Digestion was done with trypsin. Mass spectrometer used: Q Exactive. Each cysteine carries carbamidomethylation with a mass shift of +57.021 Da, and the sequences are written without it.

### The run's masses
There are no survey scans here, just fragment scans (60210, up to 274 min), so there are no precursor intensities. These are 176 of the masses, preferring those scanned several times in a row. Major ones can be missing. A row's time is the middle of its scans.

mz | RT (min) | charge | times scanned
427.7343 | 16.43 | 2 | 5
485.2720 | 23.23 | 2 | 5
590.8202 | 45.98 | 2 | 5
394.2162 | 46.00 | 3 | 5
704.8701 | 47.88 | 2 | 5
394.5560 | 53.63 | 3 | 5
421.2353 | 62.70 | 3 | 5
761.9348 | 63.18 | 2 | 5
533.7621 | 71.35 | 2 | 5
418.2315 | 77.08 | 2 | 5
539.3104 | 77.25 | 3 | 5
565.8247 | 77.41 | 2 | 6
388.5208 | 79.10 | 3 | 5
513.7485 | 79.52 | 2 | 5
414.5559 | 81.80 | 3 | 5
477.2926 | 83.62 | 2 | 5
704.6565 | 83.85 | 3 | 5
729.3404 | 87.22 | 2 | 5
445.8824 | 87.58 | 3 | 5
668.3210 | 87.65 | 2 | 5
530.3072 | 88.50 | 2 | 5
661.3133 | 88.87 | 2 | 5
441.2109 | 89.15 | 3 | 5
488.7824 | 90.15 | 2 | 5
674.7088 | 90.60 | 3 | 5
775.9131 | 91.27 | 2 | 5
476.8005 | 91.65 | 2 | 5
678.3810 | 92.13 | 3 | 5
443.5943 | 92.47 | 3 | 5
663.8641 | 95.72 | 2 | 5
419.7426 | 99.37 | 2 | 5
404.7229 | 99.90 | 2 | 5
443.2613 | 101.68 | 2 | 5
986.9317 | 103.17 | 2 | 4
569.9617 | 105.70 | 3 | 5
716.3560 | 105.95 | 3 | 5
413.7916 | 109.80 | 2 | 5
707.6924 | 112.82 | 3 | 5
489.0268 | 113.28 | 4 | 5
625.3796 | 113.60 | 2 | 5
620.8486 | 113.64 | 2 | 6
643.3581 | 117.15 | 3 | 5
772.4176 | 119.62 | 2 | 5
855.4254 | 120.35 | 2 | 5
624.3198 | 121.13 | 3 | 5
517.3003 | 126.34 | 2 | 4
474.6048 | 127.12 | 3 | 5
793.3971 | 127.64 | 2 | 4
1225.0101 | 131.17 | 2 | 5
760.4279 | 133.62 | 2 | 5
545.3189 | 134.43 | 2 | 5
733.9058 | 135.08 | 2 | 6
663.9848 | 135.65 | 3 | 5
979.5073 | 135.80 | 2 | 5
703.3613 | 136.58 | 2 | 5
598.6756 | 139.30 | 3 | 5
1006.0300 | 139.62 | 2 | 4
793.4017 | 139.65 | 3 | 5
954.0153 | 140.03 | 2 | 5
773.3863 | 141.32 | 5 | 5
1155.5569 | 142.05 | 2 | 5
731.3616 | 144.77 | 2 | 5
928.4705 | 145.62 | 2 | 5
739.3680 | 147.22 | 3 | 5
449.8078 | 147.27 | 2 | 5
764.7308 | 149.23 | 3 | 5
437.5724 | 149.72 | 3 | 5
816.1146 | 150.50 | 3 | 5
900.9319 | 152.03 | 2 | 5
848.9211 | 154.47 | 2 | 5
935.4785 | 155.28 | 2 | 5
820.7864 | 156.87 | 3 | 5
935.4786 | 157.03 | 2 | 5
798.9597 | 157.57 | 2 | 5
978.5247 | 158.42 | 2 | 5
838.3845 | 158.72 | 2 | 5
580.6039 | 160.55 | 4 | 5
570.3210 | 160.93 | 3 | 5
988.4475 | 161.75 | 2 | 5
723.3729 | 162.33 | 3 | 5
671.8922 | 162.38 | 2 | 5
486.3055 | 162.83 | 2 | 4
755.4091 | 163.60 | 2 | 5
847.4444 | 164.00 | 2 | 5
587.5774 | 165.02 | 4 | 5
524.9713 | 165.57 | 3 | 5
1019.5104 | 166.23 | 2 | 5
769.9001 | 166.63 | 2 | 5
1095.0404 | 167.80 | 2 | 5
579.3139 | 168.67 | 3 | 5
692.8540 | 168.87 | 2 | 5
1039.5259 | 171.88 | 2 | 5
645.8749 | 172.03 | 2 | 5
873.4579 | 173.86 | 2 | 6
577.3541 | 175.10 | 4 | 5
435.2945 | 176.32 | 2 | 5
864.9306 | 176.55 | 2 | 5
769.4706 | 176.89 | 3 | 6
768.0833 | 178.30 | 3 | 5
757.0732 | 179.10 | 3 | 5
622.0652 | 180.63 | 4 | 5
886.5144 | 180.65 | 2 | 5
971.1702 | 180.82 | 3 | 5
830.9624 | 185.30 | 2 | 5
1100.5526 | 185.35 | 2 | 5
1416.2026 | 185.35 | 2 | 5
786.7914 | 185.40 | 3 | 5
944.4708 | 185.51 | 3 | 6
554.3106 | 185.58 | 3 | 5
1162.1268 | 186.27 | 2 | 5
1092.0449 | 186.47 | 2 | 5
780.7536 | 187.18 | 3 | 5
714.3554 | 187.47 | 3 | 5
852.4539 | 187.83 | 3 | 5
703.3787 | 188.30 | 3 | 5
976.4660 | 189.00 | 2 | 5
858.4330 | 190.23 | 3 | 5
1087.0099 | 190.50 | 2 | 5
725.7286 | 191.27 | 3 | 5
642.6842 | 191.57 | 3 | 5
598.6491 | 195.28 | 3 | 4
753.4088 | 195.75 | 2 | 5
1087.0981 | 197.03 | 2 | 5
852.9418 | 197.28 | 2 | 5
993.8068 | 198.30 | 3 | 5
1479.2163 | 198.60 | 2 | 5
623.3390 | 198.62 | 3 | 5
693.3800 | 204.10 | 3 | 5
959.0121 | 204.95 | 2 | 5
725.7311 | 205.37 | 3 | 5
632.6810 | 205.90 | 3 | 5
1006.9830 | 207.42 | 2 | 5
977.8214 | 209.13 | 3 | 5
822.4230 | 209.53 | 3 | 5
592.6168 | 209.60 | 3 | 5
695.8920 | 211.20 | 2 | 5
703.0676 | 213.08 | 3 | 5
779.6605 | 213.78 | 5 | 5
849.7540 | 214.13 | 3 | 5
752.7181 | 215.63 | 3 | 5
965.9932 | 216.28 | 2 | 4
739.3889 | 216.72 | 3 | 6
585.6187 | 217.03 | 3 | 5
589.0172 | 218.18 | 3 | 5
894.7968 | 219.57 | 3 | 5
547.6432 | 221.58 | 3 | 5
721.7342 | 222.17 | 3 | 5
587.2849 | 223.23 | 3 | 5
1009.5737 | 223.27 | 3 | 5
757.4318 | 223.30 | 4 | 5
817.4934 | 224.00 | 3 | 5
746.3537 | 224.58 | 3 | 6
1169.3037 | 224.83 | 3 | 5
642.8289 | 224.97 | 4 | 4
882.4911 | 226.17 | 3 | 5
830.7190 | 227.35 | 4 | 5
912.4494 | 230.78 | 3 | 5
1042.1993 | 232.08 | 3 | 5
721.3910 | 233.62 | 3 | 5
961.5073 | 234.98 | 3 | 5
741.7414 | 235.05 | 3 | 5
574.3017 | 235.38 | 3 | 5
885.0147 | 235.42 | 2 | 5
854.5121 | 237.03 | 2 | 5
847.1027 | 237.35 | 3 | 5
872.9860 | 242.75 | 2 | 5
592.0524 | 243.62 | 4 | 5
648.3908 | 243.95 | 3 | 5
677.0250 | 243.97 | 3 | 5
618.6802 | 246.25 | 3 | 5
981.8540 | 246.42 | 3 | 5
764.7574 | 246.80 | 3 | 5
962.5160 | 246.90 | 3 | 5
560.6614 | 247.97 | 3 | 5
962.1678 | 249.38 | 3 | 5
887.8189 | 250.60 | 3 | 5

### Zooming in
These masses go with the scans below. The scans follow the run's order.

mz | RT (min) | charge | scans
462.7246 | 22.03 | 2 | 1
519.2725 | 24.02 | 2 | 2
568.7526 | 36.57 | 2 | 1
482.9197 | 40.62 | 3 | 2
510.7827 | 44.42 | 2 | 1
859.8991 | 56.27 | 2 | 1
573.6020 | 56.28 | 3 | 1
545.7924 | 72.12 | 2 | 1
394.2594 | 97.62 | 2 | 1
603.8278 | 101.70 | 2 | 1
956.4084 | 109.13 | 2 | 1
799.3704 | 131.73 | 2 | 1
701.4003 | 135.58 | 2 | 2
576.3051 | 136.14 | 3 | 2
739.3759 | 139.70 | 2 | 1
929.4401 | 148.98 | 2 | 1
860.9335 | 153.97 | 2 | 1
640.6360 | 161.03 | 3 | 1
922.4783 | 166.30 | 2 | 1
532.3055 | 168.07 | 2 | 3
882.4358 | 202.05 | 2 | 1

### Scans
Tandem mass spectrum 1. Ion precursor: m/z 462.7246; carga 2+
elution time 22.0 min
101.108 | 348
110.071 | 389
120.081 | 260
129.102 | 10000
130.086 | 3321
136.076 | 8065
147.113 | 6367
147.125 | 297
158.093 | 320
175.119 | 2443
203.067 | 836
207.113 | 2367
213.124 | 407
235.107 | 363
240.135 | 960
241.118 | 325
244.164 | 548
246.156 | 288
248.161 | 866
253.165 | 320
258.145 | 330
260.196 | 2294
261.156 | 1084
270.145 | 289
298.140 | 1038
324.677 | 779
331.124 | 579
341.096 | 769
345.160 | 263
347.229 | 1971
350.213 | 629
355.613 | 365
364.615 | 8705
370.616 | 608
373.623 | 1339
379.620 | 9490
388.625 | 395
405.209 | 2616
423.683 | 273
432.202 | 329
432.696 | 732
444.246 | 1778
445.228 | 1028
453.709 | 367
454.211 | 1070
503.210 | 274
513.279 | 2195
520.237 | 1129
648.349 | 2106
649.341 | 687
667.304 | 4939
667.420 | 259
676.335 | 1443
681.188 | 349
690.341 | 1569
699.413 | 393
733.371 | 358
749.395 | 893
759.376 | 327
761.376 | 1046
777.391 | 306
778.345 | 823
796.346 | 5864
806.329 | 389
Peptide: KEFDTER [confident, 99%]
Fragment ions:
101.108 | 348 [a1]
110.071 | 389 [?]
120.081 | 260 [imm F]
129.102 | 10000 [?]
130.086 | 3321 [?]
136.076 | 8065 [?]
147.113 | 6367 [?]
147.125 | 297 [?]
158.093 | 320 [y1-NH3]
175.119 | 2443 [y1]
203.067 | 836 [?]
207.113 | 2367 [?]
213.124 | 407 [?]
235.107 | 363 [?]
240.135 | 960 [b2-H2O]
241.118 | 325 [b2-NH3]
244.164 | 548 [?]
246.156 | 288 [?]
248.161 | 866 [?]
253.165 | 320 [?]
258.145 | 330 [b2]
260.196 | 2294 [?]
261.156 | 1084 [?]
270.145 | 289 [?]
298.140 | 1038 [?]
324.677 | 779 [?]
331.124 | 579 [?]
341.096 | 769 [?]
345.160 | 263 [?]
347.229 | 1971 [?]
350.213 | 629 [?]
355.613 | 365 [?]
364.615 | 8705 [?]
370.616 | 608 [?]
373.623 | 1339 [?]
379.620 | 9490 [?]
388.625 | 395 [?]
405.209 | 2616 [b3]
423.683 | 273 [?]
432.202 | 329 [?]
432.696 | 732 [?]
444.246 | 1778 [?]
445.228 | 1028 [?]
453.709 | 367 [?]
454.211 | 1070 [p-NH3++]
503.210 | 274 [b4-NH3]
513.279 | 2195 [?]
520.237 | 1129 [b4]
648.349 | 2106 [?]
649.341 | 687 [?]
667.304 | 4939 [y5]
667.420 | 259 [?]
676.335 | 1443 [?]
681.188 | 349 [?]
690.341 | 1569 [?]
699.413 | 393 [?]
733.371 | 358 [?]
749.395 | 893 [?]
759.376 | 327 [?]
761.376 | 1046 [?]
777.391 | 306 [?]
778.345 | 823 [y6-H2O]
796.346 | 5864 [y6]
806.329 | 389 [?]

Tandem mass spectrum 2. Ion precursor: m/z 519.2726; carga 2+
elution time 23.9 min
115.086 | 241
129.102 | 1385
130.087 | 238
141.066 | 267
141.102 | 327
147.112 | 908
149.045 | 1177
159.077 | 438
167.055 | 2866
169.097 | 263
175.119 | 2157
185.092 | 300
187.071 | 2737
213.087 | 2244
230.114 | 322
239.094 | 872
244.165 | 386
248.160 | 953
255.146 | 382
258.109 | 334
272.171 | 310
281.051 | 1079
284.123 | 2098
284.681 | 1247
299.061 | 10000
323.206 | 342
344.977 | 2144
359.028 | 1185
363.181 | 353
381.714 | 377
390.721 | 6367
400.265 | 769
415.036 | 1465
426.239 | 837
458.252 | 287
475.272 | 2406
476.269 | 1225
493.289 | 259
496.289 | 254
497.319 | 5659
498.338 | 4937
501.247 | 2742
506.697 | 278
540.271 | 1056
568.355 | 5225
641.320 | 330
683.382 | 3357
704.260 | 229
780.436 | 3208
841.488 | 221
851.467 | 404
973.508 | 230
Peptide: ADAPDAPPKR [confident, 99%]
Fragment ions:
115.086 | 241 [?]
129.102 | 1385 [?]
130.087 | 238 [?]
141.066 | 267 [?]
141.102 | 327 [internal AP-CO]
147.112 | 908 [?]
149.045 | 1177 [?]
159.077 | 438 [a2]
167.055 | 2866 [?]
169.097 | 263 [internal AP]
175.119 | 2157 [y1]
185.092 | 300 [internal PD-CO]
187.071 | 2737 [b2]
213.087 | 2244 [internal PD]
230.114 | 322 [a3]
239.094 | 872 [?]
244.165 | 386 [?]
248.160 | 953 [?]
255.146 | 382 [?]
258.109 | 334 [b3]
272.171 | 310 [?]
281.051 | 1079 [?]
284.123 | 2098 [internal DAP]
284.681 | 1247 [y5++]
299.061 | 10000 [?]
323.206 | 342 [internal PPK]
344.977 | 2144 [?]
359.028 | 1185 [?]
363.181 | 353 [?]
381.714 | 377 [y7-H2O++]
390.721 | 6367 [y7++]
400.265 | 769 [y3]
415.036 | 1465 [?]
426.239 | 837 [y8++]
458.252 | 287 [?]
475.272 | 2406 [?]
476.269 | 1225 [?]
493.289 | 259 [?]
496.289 | 254 [?]
497.319 | 5659 [y4]
498.338 | 4937 [?]
501.247 | 2742 [?]
506.697 | 278 [?]
540.271 | 1056 [?]
568.355 | 5225 [y5]
641.320 | 330 [?]
683.382 | 3357 [y6]
704.260 | 229 [?]
780.436 | 3208 [y7]
841.488 | 221 [?]
851.467 | 404 [y8]
973.508 | 230 [?]

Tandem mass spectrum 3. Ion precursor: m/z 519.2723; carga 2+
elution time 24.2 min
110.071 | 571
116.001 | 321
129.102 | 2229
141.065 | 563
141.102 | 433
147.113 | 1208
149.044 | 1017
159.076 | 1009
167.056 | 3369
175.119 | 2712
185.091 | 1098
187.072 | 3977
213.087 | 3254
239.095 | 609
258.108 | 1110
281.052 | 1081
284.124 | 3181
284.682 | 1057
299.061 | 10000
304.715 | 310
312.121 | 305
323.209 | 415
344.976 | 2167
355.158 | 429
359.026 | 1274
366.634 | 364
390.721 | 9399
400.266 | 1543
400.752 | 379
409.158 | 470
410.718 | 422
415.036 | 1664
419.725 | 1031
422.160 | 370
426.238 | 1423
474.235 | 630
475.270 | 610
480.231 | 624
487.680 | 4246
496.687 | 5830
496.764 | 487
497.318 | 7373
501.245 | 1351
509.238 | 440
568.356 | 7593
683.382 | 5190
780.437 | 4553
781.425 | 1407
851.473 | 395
The same precursor as scan 2 and at about the same time. Recurring here: that scan's y4, y5, y5++, y6, y7, y7++, y8 and y8++.
Peptide: ADAPDAPPKR [confident, 99%]
Fragment ions:
110.071 | 571 [?]
116.001 | 321 [?]
129.102 | 2229 [?]
141.065 | 563 [?]
141.102 | 433 [?]
147.113 | 1208 [?]
149.044 | 1017 [?]
159.076 | 1009 [a2]
167.056 | 3369 [?]
175.119 | 2712 [y1]
185.091 | 1098 [internal PD-CO]
187.072 | 3977 [b2]
213.087 | 3254 [internal PD]
239.095 | 609 [?]
258.108 | 1110 [b3]
281.052 | 1081 [?]
284.124 | 3181 [internal DAP]
284.682 | 1057 [y5++]
299.061 | 10000 [?]
304.715 | 310 [?]
312.121 | 305 [?]
323.209 | 415 [internal PPK]
344.976 | 2167 [?]
355.158 | 429 [b4]
359.026 | 1274 [?]
366.634 | 364 [?]
390.721 | 9399 [y7++]
400.266 | 1543 [y3]
400.752 | 379 [?]
409.158 | 470 [?]
410.718 | 422 [?]
415.036 | 1664 [?]
419.725 | 1031 [?]
422.160 | 370 [?]
426.238 | 1423 [y8++]
474.235 | 630 [?]
475.270 | 610 [?]
480.231 | 624 [?]
487.680 | 4246 [?]
496.687 | 5830 [?]
496.764 | 487 [?]
497.318 | 7373 [y4]
501.245 | 1351 [?]
509.238 | 440 [?]
568.356 | 7593 [y5]
683.382 | 5190 [y6]
780.437 | 4553 [y7]
781.425 | 1407 [?]
851.473 | 395 [y8]

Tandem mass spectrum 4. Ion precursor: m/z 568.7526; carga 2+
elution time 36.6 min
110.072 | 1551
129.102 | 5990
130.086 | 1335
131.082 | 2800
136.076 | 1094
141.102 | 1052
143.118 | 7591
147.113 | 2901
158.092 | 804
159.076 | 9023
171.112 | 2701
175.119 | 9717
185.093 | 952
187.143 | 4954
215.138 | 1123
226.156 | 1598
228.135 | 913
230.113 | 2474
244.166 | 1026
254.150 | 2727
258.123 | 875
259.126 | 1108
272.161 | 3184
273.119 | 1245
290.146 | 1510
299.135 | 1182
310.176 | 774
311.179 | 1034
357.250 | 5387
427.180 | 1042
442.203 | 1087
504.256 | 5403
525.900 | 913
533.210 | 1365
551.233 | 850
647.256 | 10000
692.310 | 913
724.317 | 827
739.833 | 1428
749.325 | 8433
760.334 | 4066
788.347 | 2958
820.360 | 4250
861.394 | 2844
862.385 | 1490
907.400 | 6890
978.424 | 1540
Peptide: TGASAGCLEDR [confident, 99%]
Fragment ions:
110.072 | 1551 [?]
129.102 | 5990 [?]
130.086 | 1335 [?]
131.082 | 2800 [a2]
136.076 | 1094 [?]
141.102 | 1052 [?]
143.118 | 7591 [?]
147.113 | 2901 [?]
158.092 | 804 [y1-NH3]
159.076 | 9023 [b2]
171.112 | 2701 [?]
175.119 | 9717 [y1]
185.093 | 952 [?]
187.143 | 4954 [?]
215.138 | 1123 [?]
226.156 | 1598 [?]
228.135 | 913 [?]
230.113 | 2474 [b3]
244.166 | 1026 [?]
254.150 | 2727 [?]
258.123 | 875 [?]
259.126 | 1108 [?]
272.161 | 3184 [?]
273.119 | 1245 [y2-NH3]
290.146 | 1510 [y2]
299.135 | 1182 [b4-H2O]
310.176 | 774 [?]
311.179 | 1034 [?]
357.250 | 5387 [?]
427.180 | 1042 [?]
442.203 | 1087 [?]
504.256 | 5403 [?]
525.900 | 913 [?]
533.210 | 1365 [?]
551.233 | 850 [?]
647.256 | 10000 [?]
692.310 | 913 [y5]
724.317 | 827 [?]
739.833 | 1428 [?]
749.325 | 8433 [y6]
760.334 | 4066 [?]
788.347 | 2958 [?]
820.360 | 4250 [y7]
861.394 | 2844 [?]
862.385 | 1490 [?]
907.400 | 6890 [y8]
978.424 | 1540 [y9]

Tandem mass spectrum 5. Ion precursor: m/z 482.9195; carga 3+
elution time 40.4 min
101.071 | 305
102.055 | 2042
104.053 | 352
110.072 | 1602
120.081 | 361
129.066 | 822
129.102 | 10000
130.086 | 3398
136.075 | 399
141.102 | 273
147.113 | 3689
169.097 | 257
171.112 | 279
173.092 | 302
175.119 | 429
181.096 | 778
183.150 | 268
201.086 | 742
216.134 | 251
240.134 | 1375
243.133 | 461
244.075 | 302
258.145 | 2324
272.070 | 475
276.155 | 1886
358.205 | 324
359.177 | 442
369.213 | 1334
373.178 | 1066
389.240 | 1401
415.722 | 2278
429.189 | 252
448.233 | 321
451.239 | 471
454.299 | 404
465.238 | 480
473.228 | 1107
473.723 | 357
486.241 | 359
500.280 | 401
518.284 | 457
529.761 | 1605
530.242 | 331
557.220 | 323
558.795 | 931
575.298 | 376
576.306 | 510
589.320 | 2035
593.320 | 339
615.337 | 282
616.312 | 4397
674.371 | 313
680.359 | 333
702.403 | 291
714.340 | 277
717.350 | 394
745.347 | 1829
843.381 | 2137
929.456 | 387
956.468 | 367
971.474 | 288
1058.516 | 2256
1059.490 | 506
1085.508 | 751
Peptide: SKDREEIAEIEK [confident, 99%]
Fragment ions:
101.071 | 305 [?]
102.055 | 2042 [imm E]
104.053 | 352 [?]
110.072 | 1602 [?]
120.081 | 361 [?]
129.066 | 822 [?]
129.102 | 10000 [y1-H2O]
130.086 | 3398 [y1-NH3]
136.075 | 399 [?]
141.102 | 273 [?]
147.113 | 3689 [y1]
169.097 | 257 [?]
171.112 | 279 [?]
173.092 | 302 [internal AE-CO]
175.119 | 429 [?]
181.096 | 778 [?]
183.150 | 268 [?]
201.086 | 742 [internal AE]
216.134 | 251 [b2]
240.134 | 1375 [?]
243.133 | 461 [internal EI]
244.075 | 302 [?]
258.145 | 2324 [y2-H2O]
272.070 | 475 [?]
276.155 | 1886 [y2]
358.205 | 324 [?]
359.177 | 442 [?]
369.213 | 1334 [?]
373.178 | 1066 [b6++]
389.240 | 1401 [y3]
415.722 | 2278 [?]
429.189 | 252 [?]
448.233 | 321 [?]
451.239 | 471 [?]
454.299 | 404 [?]
465.238 | 480 [b8++]
473.228 | 1107 [?]
473.723 | 357 [?]
486.241 | 359 [?]
500.280 | 401 [y4-H2O]
518.284 | 457 [y4]
529.761 | 1605 [b9++]
530.242 | 331 [?]
557.220 | 323 [?]
558.795 | 931 [y9++]
575.298 | 376 [?]
576.306 | 510 [?]
589.320 | 2035 [y5]
593.320 | 339 [?]
615.337 | 282 [?]
616.312 | 4397 [b5]
674.371 | 313 [?]
680.359 | 333 [y11++]
702.403 | 291 [y6]
714.340 | 277 [?]
717.350 | 394 [a6]
745.347 | 1829 [b6]
843.381 | 2137 [?]
929.456 | 387 [b8]
956.468 | 367 [?]
971.474 | 288 [?]
1058.516 | 2256 [b9]
1059.490 | 506 [?]
1085.508 | 751 [?]

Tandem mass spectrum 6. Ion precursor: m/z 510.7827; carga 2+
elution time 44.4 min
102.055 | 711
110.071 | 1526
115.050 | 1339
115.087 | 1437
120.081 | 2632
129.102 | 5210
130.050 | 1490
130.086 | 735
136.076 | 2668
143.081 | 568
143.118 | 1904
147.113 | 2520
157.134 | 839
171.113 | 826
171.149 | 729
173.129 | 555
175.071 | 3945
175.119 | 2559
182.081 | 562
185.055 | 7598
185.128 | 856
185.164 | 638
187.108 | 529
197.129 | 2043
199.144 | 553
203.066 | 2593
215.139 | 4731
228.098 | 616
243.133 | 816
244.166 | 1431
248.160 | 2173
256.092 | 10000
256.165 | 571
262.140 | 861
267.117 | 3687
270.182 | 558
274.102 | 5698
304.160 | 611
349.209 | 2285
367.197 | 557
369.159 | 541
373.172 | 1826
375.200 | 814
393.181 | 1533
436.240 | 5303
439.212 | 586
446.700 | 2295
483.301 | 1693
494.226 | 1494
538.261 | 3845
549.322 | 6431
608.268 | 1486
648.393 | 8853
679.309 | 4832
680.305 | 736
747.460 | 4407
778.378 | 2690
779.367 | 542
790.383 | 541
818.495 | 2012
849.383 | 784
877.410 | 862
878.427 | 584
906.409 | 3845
Peptide: not identified

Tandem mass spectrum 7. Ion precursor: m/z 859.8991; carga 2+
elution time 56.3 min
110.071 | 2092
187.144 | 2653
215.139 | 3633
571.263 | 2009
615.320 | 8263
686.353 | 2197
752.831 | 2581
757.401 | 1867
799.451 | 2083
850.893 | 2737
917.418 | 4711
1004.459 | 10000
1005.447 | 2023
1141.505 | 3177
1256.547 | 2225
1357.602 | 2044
Peptide: TLFTDHSCAAPTNGAR [confident, 99%]
Fragment ions:
110.071 | 2092 [imm H]
187.144 | 2653 [a2]
215.139 | 3633 [b2]
571.263 | 2009 [y11++]
615.320 | 8263 [y6]
686.353 | 2197 [y7]
752.831 | 2581 [y14++]
757.401 | 1867 [y8]
799.451 | 2083 [?]
850.893 | 2737 [p-H2O++]
917.418 | 4711 [y9]
1004.459 | 10000 [y10]
1005.447 | 2023 [?]
1141.505 | 3177 [y11]
1256.547 | 2225 [y12]
1357.602 | 2044 [y13]

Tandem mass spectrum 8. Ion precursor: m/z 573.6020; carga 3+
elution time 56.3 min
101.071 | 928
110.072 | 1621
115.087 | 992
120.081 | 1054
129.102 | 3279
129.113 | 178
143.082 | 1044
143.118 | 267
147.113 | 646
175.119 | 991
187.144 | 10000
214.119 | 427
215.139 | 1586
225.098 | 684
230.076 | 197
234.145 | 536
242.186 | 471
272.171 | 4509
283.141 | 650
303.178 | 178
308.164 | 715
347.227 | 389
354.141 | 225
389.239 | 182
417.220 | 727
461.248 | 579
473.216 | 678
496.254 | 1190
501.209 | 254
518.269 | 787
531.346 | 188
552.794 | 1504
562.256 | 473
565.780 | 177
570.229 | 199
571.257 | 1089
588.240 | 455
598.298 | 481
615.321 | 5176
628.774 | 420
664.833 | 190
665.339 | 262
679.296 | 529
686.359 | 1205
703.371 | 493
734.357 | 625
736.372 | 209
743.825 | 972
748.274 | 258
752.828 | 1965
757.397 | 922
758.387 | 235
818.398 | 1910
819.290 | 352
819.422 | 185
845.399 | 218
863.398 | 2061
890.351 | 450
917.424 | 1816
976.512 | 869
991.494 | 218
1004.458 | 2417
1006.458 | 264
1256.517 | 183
Same neutral mass as scan 7, at another charge and at about the same time. The peaks in common include scan 7's b2, y6, y7, y8, y9, y10, y11++ and y14++.
Peptide: TLFTDHSCAAPTNGAR [confident, 99%]
Fragment ions:
101.071 | 928 [?]
110.072 | 1621 [imm H]
115.087 | 992 [internal AA-CO]
120.081 | 1054 [imm F]
129.102 | 3279 [?]
129.113 | 178 [imm R]
143.082 | 1044 [internal AA]
143.118 | 267 [?]
147.113 | 646 [?]
175.119 | 991 [y1]
187.144 | 10000 [a2]
214.119 | 427 [?]
215.139 | 1586 [b2]
225.098 | 684 [internal HS]
230.076 | 197 [?]
234.145 | 536 [?]
242.186 | 471 [?]
272.171 | 4509 [?]
283.141 | 650 [?]
303.178 | 178 [y3]
308.164 | 715 [y6++]
347.227 | 389 [?]
354.141 | 225 [internal TDH]
389.239 | 182 [?]
417.220 | 727 [y4]
461.248 | 579 [?]
473.216 | 678 [?]
496.254 | 1190 [?]
501.209 | 254 [internal FTDH]
518.269 | 787 [y5]
531.346 | 188 [?]
552.794 | 1504 [?]
562.256 | 473 [y11-H2O++]
565.780 | 177 [?]
570.229 | 199 [?]
571.257 | 1089 [y11++]
588.240 | 455 [?]
598.298 | 481 [y6-NH3]
615.321 | 5176 [y6]
628.774 | 420 [y12++]
664.833 | 190 [?]
665.339 | 262 [?]
679.296 | 529 [y13++]
686.359 | 1205 [y7]
703.371 | 493 [?]
734.357 | 625 [?]
736.372 | 209 [?]
743.825 | 972 [y14-H2O++]
748.274 | 258 [?]
752.828 | 1965 [y14++]
757.397 | 922 [y8]
758.387 | 235 [?]
818.398 | 1910 [?]
819.290 | 352 [?]
819.422 | 185 [?]
845.399 | 218 [?]
863.398 | 2061 [?]
890.351 | 450 [?]
917.424 | 1816 [y9]
976.512 | 869 [?]
991.494 | 218 [?]
1004.458 | 2417 [y10]
1006.458 | 264 [?]
1256.517 | 183 [?]

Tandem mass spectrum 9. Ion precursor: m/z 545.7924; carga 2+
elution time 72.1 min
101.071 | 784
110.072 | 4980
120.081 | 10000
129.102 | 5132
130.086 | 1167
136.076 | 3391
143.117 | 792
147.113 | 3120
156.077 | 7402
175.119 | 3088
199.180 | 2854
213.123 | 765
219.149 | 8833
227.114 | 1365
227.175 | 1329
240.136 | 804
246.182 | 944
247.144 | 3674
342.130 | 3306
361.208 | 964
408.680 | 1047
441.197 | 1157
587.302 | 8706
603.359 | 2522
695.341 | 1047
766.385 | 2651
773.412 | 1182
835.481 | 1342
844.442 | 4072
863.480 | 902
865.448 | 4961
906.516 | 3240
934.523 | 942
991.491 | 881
Peptide: VFASVPEDVK [confident, 99%]
Fragment ions:
101.071 | 784 [?]
110.072 | 4980 [?]
120.081 | 10000 [imm F]
129.102 | 5132 [y1-H2O]
130.086 | 1167 [y1-NH3]
136.076 | 3391 [?]
143.117 | 792 [?]
147.113 | 3120 [y1]
156.077 | 7402 [?]
175.119 | 3088 [?]
199.180 | 2854 [?]
213.123 | 765 [?]
219.149 | 8833 [a2]
227.114 | 1365 [?]
227.175 | 1329 [?]
240.136 | 804 [?]
246.182 | 944 [y2]
247.144 | 3674 [b2]
342.130 | 3306 [internal PED]
361.208 | 964 [y3]
408.680 | 1047 [?]
441.197 | 1157 [internal VPED]
587.302 | 8706 [y5]
603.359 | 2522 [?]
695.341 | 1047 [?]
766.385 | 2651 [?]
773.412 | 1182 [y7]
835.481 | 1342 [?]
844.442 | 4072 [y8]
863.480 | 902 [?]
865.448 | 4961 [?]
906.516 | 3240 [?]
934.523 | 942 [?]
991.491 | 881 [?]

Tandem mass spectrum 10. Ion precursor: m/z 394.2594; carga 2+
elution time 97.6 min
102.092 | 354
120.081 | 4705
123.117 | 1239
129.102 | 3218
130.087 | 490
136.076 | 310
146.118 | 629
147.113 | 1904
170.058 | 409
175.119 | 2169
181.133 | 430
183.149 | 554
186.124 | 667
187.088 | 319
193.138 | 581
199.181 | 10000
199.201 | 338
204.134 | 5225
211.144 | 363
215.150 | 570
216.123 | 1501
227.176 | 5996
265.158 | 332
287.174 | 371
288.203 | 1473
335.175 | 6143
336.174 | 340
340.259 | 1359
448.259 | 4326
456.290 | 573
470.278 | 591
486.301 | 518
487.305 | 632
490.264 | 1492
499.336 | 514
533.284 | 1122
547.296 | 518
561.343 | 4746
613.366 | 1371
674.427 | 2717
Peptide: LILVMAK [tentative, 55%] or anything else [tentative, 45%]
Fragment ions:
102.092 | 354 [?]
120.081 | 4705 [?]
123.117 | 1239 [?]
129.102 | 3218 [y1-H2O]
130.087 | 490 [y1-NH3]
136.076 | 310 [?]
146.118 | 629 [?]
147.113 | 1904 [y1]
170.058 | 409 [?]
175.119 | 2169 [?]
181.133 | 430 [?]
183.149 | 554 [?]
186.124 | 667 [?]
187.088 | 319 [?]
193.138 | 581 [?]
199.181 | 10000 [a2]
199.201 | 338 [?]
204.134 | 5225 [?]
211.144 | 363 [?]
215.150 | 570 [?]
216.123 | 1501 [y4-NH3++]
227.176 | 5996 [b2]
265.158 | 332 [?]
287.174 | 371 [?]
288.203 | 1473 [?]
335.175 | 6143 [?]
336.174 | 340 [?]
340.259 | 1359 [b3]
448.259 | 4326 [y4]
456.290 | 573 [?]
470.278 | 591 [?]
486.301 | 518 [?]
487.305 | 632 [?]
490.264 | 1492 [?]
499.336 | 514 [?]
533.284 | 1122 [?]
547.296 | 518 [?]
561.343 | 4746 [y5]
613.366 | 1371 [?]
674.427 | 2717 [y6]

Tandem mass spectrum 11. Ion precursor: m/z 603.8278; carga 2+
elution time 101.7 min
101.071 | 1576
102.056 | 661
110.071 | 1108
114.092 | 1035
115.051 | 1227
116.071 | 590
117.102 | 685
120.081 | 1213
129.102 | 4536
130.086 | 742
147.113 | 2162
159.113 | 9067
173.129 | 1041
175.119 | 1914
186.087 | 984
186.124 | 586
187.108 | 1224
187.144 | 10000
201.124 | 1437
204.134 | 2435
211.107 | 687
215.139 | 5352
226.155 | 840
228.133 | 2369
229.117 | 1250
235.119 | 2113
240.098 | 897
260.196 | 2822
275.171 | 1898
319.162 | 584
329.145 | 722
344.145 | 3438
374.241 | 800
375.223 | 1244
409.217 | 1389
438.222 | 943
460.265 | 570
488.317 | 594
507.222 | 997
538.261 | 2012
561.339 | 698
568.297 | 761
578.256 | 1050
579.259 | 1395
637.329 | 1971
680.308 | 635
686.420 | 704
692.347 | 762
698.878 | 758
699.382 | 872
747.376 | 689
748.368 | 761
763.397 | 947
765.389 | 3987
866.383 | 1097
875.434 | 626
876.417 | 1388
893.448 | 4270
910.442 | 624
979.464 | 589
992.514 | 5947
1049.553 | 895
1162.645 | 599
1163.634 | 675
Peptide: TIVQQVEAYR [confident, 99%]
Fragment ions:
101.071 | 1576 [imm Q]
102.056 | 661 [imm E]
110.071 | 1108 [?]
114.092 | 1035 [?]
115.051 | 1227 [?]
116.071 | 590 [?]
117.102 | 685 [?]
120.081 | 1213 [?]
129.102 | 4536 [?]
130.086 | 742 [?]
147.113 | 2162 [?]
159.113 | 9067 [?]
173.129 | 1041 [?]
175.119 | 1914 [y1]
186.087 | 984 [?]
186.124 | 586 [?]
187.108 | 1224 [?]
187.144 | 10000 [a2]
201.124 | 1437 [?]
204.134 | 2435 [?]
211.107 | 687 [?]
215.139 | 5352 [b2]
226.155 | 840 [?]
228.133 | 2369 [?]
229.117 | 1250 [?]
235.119 | 2113 [?]
240.098 | 897 [?]
260.196 | 2822 [?]
275.171 | 1898 [?]
319.162 | 584 [?]
329.145 | 722 [?]
344.145 | 3438 [?]
374.241 | 800 [?]
375.223 | 1244 [?]
409.217 | 1389 [y3]
438.222 | 943 [y7-H2O++]
460.265 | 570 [?]
488.317 | 594 [?]
507.222 | 997 [?]
538.261 | 2012 [y4]
561.339 | 698 [?]
568.297 | 761 [?]
578.256 | 1050 [?]
579.259 | 1395 [?]
637.329 | 1971 [y5]
680.308 | 635 [?]
686.420 | 704 [?]
692.347 | 762 [?]
698.878 | 758 [?]
699.382 | 872 [?]
747.376 | 689 [y6-H2O]
748.368 | 761 [y6-NH3]
763.397 | 947 [?]
765.389 | 3987 [y6]
866.383 | 1097 [?]
875.434 | 626 [y7-H2O]
876.417 | 1388 [y7-NH3]
893.448 | 4270 [y7]
910.442 | 624 [?]
979.464 | 589 [?]
992.514 | 5947 [y8]
1049.553 | 895 [?]
1162.645 | 599 [?]
1163.634 | 675 [?]

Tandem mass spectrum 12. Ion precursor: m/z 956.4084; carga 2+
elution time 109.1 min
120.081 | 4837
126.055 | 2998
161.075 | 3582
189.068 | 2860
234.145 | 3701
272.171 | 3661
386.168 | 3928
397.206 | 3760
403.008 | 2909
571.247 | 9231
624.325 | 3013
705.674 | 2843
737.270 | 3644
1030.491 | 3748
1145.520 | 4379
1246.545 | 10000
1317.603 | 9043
Peptide: GMDSGFATDDQYNIYSK [confident, 99%]
Fragment ions:
120.081 | 4837 [imm F]
126.055 | 2998 [?]
161.075 | 3582 [a2]
189.068 | 2860 [b2]
234.145 | 3701 [y2]
272.171 | 3661 [?]
386.168 | 3928 [?]
397.206 | 3760 [y3]
403.008 | 2909 [?]
571.247 | 9231 [?]
624.325 | 3013 [y5]
705.674 | 2843 [?]
737.270 | 3644 [?]
1030.491 | 3748 [y8]
1145.520 | 4379 [y9]
1246.545 | 10000 [y10]
1317.603 | 9043 [y11]

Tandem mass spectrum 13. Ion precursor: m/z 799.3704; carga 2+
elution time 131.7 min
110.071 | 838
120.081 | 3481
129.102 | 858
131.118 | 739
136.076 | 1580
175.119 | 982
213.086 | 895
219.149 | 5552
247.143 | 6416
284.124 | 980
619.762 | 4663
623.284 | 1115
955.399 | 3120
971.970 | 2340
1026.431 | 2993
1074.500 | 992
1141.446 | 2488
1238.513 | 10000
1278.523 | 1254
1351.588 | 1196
Peptide: FVLPDASNMAEM[Oxidation]TR [fairly confident, 85%] or FVLPDASNM[Oxidation]AEMTR [doubtful, 15%]
Localization is not certain.
Fragment ions, taking the likeliest candidate:
110.071 | 838 [?]
120.081 | 3481 [imm F]
129.102 | 858 [?]
131.118 | 739 [?]
136.076 | 1580 [?]
175.119 | 982 [y1]
213.086 | 895 [internal PD]
219.149 | 5552 [a2]
247.143 | 6416 [b2]
284.124 | 980 [internal PDA]
619.762 | 4663 [y11++]
623.284 | 1115 [y5]
955.399 | 3120 [y8]
971.970 | 2340 [?]
1026.431 | 2993 [y9]
1074.500 | 992 [?]
1141.446 | 2488 [y10]
1238.513 | 10000 [y11]
1278.523 | 1254 [?]
1351.588 | 1196 [y12]

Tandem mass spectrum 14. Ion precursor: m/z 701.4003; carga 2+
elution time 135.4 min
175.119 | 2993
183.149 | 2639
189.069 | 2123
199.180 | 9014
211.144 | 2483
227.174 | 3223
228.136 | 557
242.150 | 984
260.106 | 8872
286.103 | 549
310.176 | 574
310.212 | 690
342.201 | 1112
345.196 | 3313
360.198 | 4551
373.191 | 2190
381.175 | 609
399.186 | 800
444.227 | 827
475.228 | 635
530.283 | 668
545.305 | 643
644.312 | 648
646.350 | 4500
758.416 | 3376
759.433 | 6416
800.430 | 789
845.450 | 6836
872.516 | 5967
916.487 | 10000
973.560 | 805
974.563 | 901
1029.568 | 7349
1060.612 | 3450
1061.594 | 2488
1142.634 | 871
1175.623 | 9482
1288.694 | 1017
Peptide: IIDSTLLTQIER [confident, 99%]
Fragment ions:
175.119 | 2993 [y1]
183.149 | 2639 [?]
189.069 | 2123 [?]
199.180 | 9014 [a2]
211.144 | 2483 [?]
227.174 | 3223 [b2]
228.136 | 557 [?]
242.150 | 984 [internal QI]
260.106 | 8872 [?]
286.103 | 549 [?]
310.176 | 574 [?]
310.212 | 690 [?]
342.201 | 1112 [b3]
345.196 | 3313 [?]
360.198 | 4551 [?]
373.191 | 2190 [?]
381.175 | 609 [?]
399.186 | 800 [?]
444.227 | 827 [?]
475.228 | 635 [?]
530.283 | 668 [b5]
545.305 | 643 [y4]
644.312 | 648 [?]
646.350 | 4500 [y5]
758.416 | 3376 [?]
759.433 | 6416 [y6]
800.430 | 789 [?]
845.450 | 6836 [?]
872.516 | 5967 [y7]
916.487 | 10000 [?]
973.560 | 805 [y8]
974.563 | 901 [y8 M+1]
1029.568 | 7349 [?]
1060.612 | 3450 [y9]
1061.594 | 2488 [?]
1142.634 | 871 [?]
1175.623 | 9482 [y10]
1288.694 | 1017 [y11]

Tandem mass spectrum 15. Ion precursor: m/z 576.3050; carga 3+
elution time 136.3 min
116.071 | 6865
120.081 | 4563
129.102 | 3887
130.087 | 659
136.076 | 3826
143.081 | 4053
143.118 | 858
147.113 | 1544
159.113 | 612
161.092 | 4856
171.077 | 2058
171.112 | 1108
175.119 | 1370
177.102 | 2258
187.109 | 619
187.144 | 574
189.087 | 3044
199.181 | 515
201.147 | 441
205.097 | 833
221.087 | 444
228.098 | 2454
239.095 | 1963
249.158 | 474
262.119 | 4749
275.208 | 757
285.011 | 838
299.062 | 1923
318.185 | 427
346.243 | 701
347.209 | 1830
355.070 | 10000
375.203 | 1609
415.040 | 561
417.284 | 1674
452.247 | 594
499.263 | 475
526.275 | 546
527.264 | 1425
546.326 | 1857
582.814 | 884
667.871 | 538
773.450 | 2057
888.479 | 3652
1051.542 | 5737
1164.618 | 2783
Peptide: none found

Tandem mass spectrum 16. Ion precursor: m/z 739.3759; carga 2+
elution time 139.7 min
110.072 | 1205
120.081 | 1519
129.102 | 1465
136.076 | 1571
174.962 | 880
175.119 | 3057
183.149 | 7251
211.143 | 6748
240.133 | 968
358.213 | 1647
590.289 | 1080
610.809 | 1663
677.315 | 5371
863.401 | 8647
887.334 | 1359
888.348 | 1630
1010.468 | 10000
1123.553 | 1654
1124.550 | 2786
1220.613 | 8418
Peptide: GSIPLFWSQEASR [confident, 99%]
Fragment ions:
110.072 | 1205 [?]
120.081 | 1519 [imm F]
129.102 | 1465 [?]
136.076 | 1571 [?]
174.962 | 880 [?]
175.119 | 3057 [y1]
183.149 | 7251 [internal IP-CO]
211.143 | 6748 [internal IP]
240.133 | 968 [b3-H2O]
358.213 | 1647 [internal PLF]
590.289 | 1080 [y5]
610.809 | 1663 [y10++]
677.315 | 5371 [y6]
863.401 | 8647 [y7]
887.334 | 1359 [?]
888.348 | 1630 [?]
1010.468 | 10000 [y8]
1123.553 | 1654 [y9]
1124.550 | 2786 [?]
1220.613 | 8418 [y10]

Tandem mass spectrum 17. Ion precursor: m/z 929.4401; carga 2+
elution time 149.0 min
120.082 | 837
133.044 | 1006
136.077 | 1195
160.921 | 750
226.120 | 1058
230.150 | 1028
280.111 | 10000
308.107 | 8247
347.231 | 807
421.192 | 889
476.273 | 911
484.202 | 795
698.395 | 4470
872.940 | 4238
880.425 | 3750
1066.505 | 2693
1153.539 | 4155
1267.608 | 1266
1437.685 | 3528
Peptide: CFIGNLSWSTTDESLK [fairly confident, 90%]
Fragment ions:
120.082 | 837 [imm F]
133.044 | 1006 [a1]
136.077 | 1195 [?]
160.921 | 750 [?]
226.120 | 1058 [?]
230.150 | 1028 [?]
280.111 | 10000 [a2]
308.107 | 8247 [b2]
347.231 | 807 [y3]
421.192 | 889 [b3]
476.273 | 911 [y4]
484.202 | 795 [?]
698.395 | 4470 [?]
872.940 | 4238 [?]
880.425 | 3750 [y8]
1066.505 | 2693 [y9]
1153.539 | 4155 [y10]
1267.608 | 1266 [?]
1437.685 | 3528 [y13]

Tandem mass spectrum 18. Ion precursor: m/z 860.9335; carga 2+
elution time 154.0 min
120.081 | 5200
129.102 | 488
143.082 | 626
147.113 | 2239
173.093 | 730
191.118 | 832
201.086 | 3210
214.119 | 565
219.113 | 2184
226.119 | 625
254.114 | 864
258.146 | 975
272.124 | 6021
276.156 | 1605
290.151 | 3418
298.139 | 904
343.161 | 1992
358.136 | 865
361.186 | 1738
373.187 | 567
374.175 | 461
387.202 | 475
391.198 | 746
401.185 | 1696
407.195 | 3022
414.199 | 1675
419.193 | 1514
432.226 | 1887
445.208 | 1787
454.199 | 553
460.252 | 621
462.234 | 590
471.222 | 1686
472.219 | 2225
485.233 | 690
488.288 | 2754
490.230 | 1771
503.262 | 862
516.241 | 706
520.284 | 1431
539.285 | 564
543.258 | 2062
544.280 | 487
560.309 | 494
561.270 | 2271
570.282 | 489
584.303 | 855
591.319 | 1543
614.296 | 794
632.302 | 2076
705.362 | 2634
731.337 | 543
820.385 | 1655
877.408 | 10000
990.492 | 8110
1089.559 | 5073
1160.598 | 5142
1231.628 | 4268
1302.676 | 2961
Peptide: EAAFAAAVLGDNALMEK [confident, 99%]
Fragment ions:
120.081 | 5200 [imm F]
129.102 | 488 [y1-H2O]
143.082 | 626 [internal AA]
147.113 | 2239 [y1]
173.093 | 730 [a2]
191.118 | 832 [internal AF-CO]
201.086 | 3210 [b2]
214.119 | 565 [internal AAA]
219.113 | 2184 [internal AF]
226.119 | 625 [?]
254.114 | 864 [b3-H2O]
258.146 | 975 [y2-H2O]
272.124 | 6021 [b3]
276.156 | 1605 [y2]
290.151 | 3418 [internal AAF]
298.139 | 904 [?]
343.161 | 1992 [?]
358.136 | 865 [internal GDNA]
361.186 | 1738 [internal AAFA]
373.187 | 567 [?]
374.175 | 461 [internal LME]
387.202 | 475 [?]
391.198 | 746 [a4]
401.185 | 1696 [b4-H2O]
407.195 | 3022 [y3]
414.199 | 1675 [internal DNAL]
419.193 | 1514 [b4]
432.226 | 1887 [?]
445.208 | 1787 [internal ALME]
454.199 | 553 [?]
460.252 | 621 [?]
462.234 | 590 [a5]
471.222 | 1686 [?]
472.219 | 2225 [b5-H2O]
485.233 | 690 [?]
488.288 | 2754 [?]
490.230 | 1771 [b5]
503.262 | 862 [?]
516.241 | 706 [?]
520.284 | 1431 [y4]
539.285 | 564 [?]
543.258 | 2062 [b6-H2O]
544.280 | 487 [?]
560.309 | 494 [?]
561.270 | 2271 [b6]
570.282 | 489 [?]
584.303 | 855 [?]
591.319 | 1543 [y5]
614.296 | 794 [b7-H2O]
632.302 | 2076 [b7]
705.362 | 2634 [y6]
731.337 | 543 [?]
820.385 | 1655 [y7]
877.408 | 10000 [y8]
990.492 | 8110 [y9]
1089.559 | 5073 [y10]
1160.598 | 5142 [y11]
1231.628 | 4268 [y12]
1302.676 | 2961 [y13]

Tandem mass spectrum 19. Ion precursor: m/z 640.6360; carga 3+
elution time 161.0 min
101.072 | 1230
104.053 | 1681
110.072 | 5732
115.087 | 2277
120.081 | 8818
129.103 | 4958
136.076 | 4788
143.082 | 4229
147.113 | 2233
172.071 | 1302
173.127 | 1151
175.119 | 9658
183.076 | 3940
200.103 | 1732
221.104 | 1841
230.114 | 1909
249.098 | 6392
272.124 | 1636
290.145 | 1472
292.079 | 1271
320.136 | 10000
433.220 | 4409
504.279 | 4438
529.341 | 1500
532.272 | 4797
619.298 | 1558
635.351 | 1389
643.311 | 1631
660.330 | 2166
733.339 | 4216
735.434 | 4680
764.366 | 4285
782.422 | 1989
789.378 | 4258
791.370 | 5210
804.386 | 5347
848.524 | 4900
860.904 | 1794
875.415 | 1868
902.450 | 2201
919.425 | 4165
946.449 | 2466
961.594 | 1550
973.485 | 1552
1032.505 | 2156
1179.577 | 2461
Peptide: AQCMLHFLQMQIEDR [confident, 99%]
Fragment ions:
101.072 | 1230 [imm Q]
104.053 | 1681 [imm M]
110.072 | 5732 [imm H]
115.087 | 2277 [?]
120.081 | 8818 [imm F]
129.103 | 4958 [?]
136.076 | 4788 [?]
143.082 | 4229 [?]
147.113 | 2233 [?]
172.071 | 1302 [?]
173.127 | 1151 [?]
175.119 | 9658 [y1]
183.076 | 3940 [b2-NH3]
200.103 | 1732 [b2]
221.104 | 1841 [?]
230.114 | 1909 [?]
249.098 | 6392 [?]
272.124 | 1636 [?]
290.145 | 1472 [y2]
292.079 | 1271 [?]
320.136 | 10000 [?]
433.220 | 4409 [?]
504.279 | 4438 [?]
529.341 | 1500 [?]
532.272 | 4797 [y4]
619.298 | 1558 [?]
635.351 | 1389 [?]
643.311 | 1631 [y5-NH3]
660.330 | 2166 [y5]
733.339 | 4216 [?]
735.434 | 4680 [?]
764.366 | 4285 [?]
782.422 | 1989 [?]
789.378 | 4258 [?]
791.370 | 5210 [y6]
804.386 | 5347 [?]
848.524 | 4900 [?]
860.904 | 1794 [y13++]
875.415 | 1868 [?]
902.450 | 2201 [?]
919.425 | 4165 [y7]
946.449 | 2466 [?]
961.594 | 1550 [?]
973.485 | 1552 [?]
1032.505 | 2156 [y8]
1179.577 | 2461 [y9]

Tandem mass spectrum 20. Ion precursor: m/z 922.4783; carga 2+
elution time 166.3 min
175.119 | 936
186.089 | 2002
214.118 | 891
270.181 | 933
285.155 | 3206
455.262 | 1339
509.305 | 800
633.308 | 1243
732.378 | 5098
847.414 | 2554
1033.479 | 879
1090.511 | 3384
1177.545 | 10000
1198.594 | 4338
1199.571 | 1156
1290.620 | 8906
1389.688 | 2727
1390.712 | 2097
Peptide: LGVGQVISGWDVGVNGMR [confident, 99%]
Fragment ions:
175.119 | 936 [y1]
186.089 | 2002 [internal GQ]
214.118 | 891 [internal VN]
270.181 | 933 [b3]
285.155 | 3206 [internal VGQ]
455.262 | 1339 [b5]
509.305 | 800 [?]
633.308 | 1243 [y6]
732.378 | 5098 [y7]
847.414 | 2554 [y8]
1033.479 | 879 [y9]
1090.511 | 3384 [y10]
1177.545 | 10000 [y11]
1198.594 | 4338 [?]
1199.571 | 1156 [?]
1290.620 | 8906 [y12]
1389.688 | 2727 [y13]
1390.712 | 2097 [?]

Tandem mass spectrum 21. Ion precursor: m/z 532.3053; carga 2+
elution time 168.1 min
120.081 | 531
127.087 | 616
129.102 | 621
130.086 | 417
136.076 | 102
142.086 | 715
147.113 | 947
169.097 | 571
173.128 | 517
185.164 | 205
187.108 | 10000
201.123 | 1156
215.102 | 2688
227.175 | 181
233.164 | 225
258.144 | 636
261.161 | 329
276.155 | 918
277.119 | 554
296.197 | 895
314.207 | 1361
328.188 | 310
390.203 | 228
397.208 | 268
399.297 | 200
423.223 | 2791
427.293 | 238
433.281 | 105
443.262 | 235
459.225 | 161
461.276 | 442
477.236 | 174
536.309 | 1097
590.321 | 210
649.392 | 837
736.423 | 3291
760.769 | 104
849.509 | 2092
Peptide: DVISLIFEK [confident, 99%]
Fragment ions:
120.081 | 531 [imm F]
127.087 | 616 [?]
129.102 | 621 [y1-H2O]
130.086 | 417 [y1-NH3]
136.076 | 102 [?]
142.086 | 715 [?]
147.113 | 947 [y1]
169.097 | 571 [?]
173.128 | 517 [internal IS-CO]
185.164 | 205 [?]
187.108 | 10000 [a2]
201.123 | 1156 [internal IS]
215.102 | 2688 [b2]
227.175 | 181 [internal LI]
233.164 | 225 [internal IF-CO]
258.144 | 636 [y2-H2O]
261.161 | 329 [internal IF]
276.155 | 918 [y2]
277.119 | 554 [internal FE]
296.197 | 895 [internal ISL-H2O]
314.207 | 1361 [internal ISL]
328.188 | 310 [b3]
390.203 | 228 [internal IFE]
397.208 | 268 [b4-H2O]
399.297 | 200 [?]
423.223 | 2791 [y3]
427.293 | 238 [internal ISLI]
433.281 | 105 [?]
443.262 | 235 [?]
459.225 | 161 [?]
461.276 | 442 [internal SLIF]
477.236 | 174 [?]
536.309 | 1097 [y4]
590.321 | 210 [?]
649.392 | 837 [y5]
736.423 | 3291 [y6]
760.769 | 104 [?]
849.509 | 2092 [y7]

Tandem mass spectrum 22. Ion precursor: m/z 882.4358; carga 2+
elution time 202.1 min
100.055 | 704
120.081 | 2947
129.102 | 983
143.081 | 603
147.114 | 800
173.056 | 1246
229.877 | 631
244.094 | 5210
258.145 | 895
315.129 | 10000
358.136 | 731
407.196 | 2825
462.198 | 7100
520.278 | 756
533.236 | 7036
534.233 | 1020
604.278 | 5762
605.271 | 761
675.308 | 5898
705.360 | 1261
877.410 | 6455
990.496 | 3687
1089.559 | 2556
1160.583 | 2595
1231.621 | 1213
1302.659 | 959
Relative to scan 18, this peptide measures about 43.00 Da heavier. Shared peaks include that scan's y4, y6, y8, y9, y10, y11, y12 and y13. Moved by the same mass: that scan's b2 to 244.094, b3 to 315.129, b4 to 462.198, b5 to 533.236, b6 to 604.278.
Peptide: [Carbamyl]-EAAFAAAVLGDNALMEK [fairly confident, 90%]
Fragment ions:
100.055 | 704 [?]
120.081 | 2947 [imm F]
129.102 | 983 [y1-H2O]
143.081 | 603 [internal AA]
147.114 | 800 [y1]
173.056 | 1246 [b1]
229.877 | 631 [?]
244.094 | 5210 [b2]
258.145 | 895 [y2-H2O]
315.129 | 10000 [b3]
358.136 | 731 [internal GDNA]
407.196 | 2825 [y3]
462.198 | 7100 [b4]
520.278 | 756 [y4]
533.236 | 7036 [b5]
534.233 | 1020 [?]
604.278 | 5762 [b6]
605.271 | 761 [?]
675.308 | 5898 [b7]
705.360 | 1261 [y6]
877.410 | 6455 [y8]
990.496 | 3687 [y9]
1089.559 | 2556 [y10]
1160.583 | 2595 [y11]
1231.621 | 1213 [y12]
1302.659 | 959 [y13]

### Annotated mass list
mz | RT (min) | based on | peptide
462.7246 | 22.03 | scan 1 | KEFDTER
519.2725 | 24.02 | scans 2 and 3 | ADAPDAPPKR
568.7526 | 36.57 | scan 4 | TGASAGCLEDR
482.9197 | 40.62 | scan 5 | SKDREEIAEIEK
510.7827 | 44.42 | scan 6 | not assigned
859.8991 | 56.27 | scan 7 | TLFTDHSCAAPTNGAR
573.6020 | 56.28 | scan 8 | TLFTDHSCAAPTNGAR
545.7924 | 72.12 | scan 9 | VFASVPEDVK
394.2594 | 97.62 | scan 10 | LILVMAK (uncertain)
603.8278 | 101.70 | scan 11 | TIVQQVEAYR
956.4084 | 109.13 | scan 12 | GMDSGFATDDQYNIYSK
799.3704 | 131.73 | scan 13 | FVLPDASNMAEM[Oxidation]TR (site uncertain)
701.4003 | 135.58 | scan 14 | IIDSTLLTQIER
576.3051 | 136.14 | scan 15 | not assigned
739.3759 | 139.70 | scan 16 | GSIPLFWSQEASR
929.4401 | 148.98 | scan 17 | CFIGNLSWSTTDESLK
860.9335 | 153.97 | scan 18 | EAAFAAAVLGDNALMEK
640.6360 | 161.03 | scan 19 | AQCMLHFLQMQIEDR
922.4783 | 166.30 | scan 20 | LGVGQVISGWDVGVNGMR
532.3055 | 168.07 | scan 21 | DVISLIFEK
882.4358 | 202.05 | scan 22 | [Carbamyl]-EAAFAAAVLGDNALMEK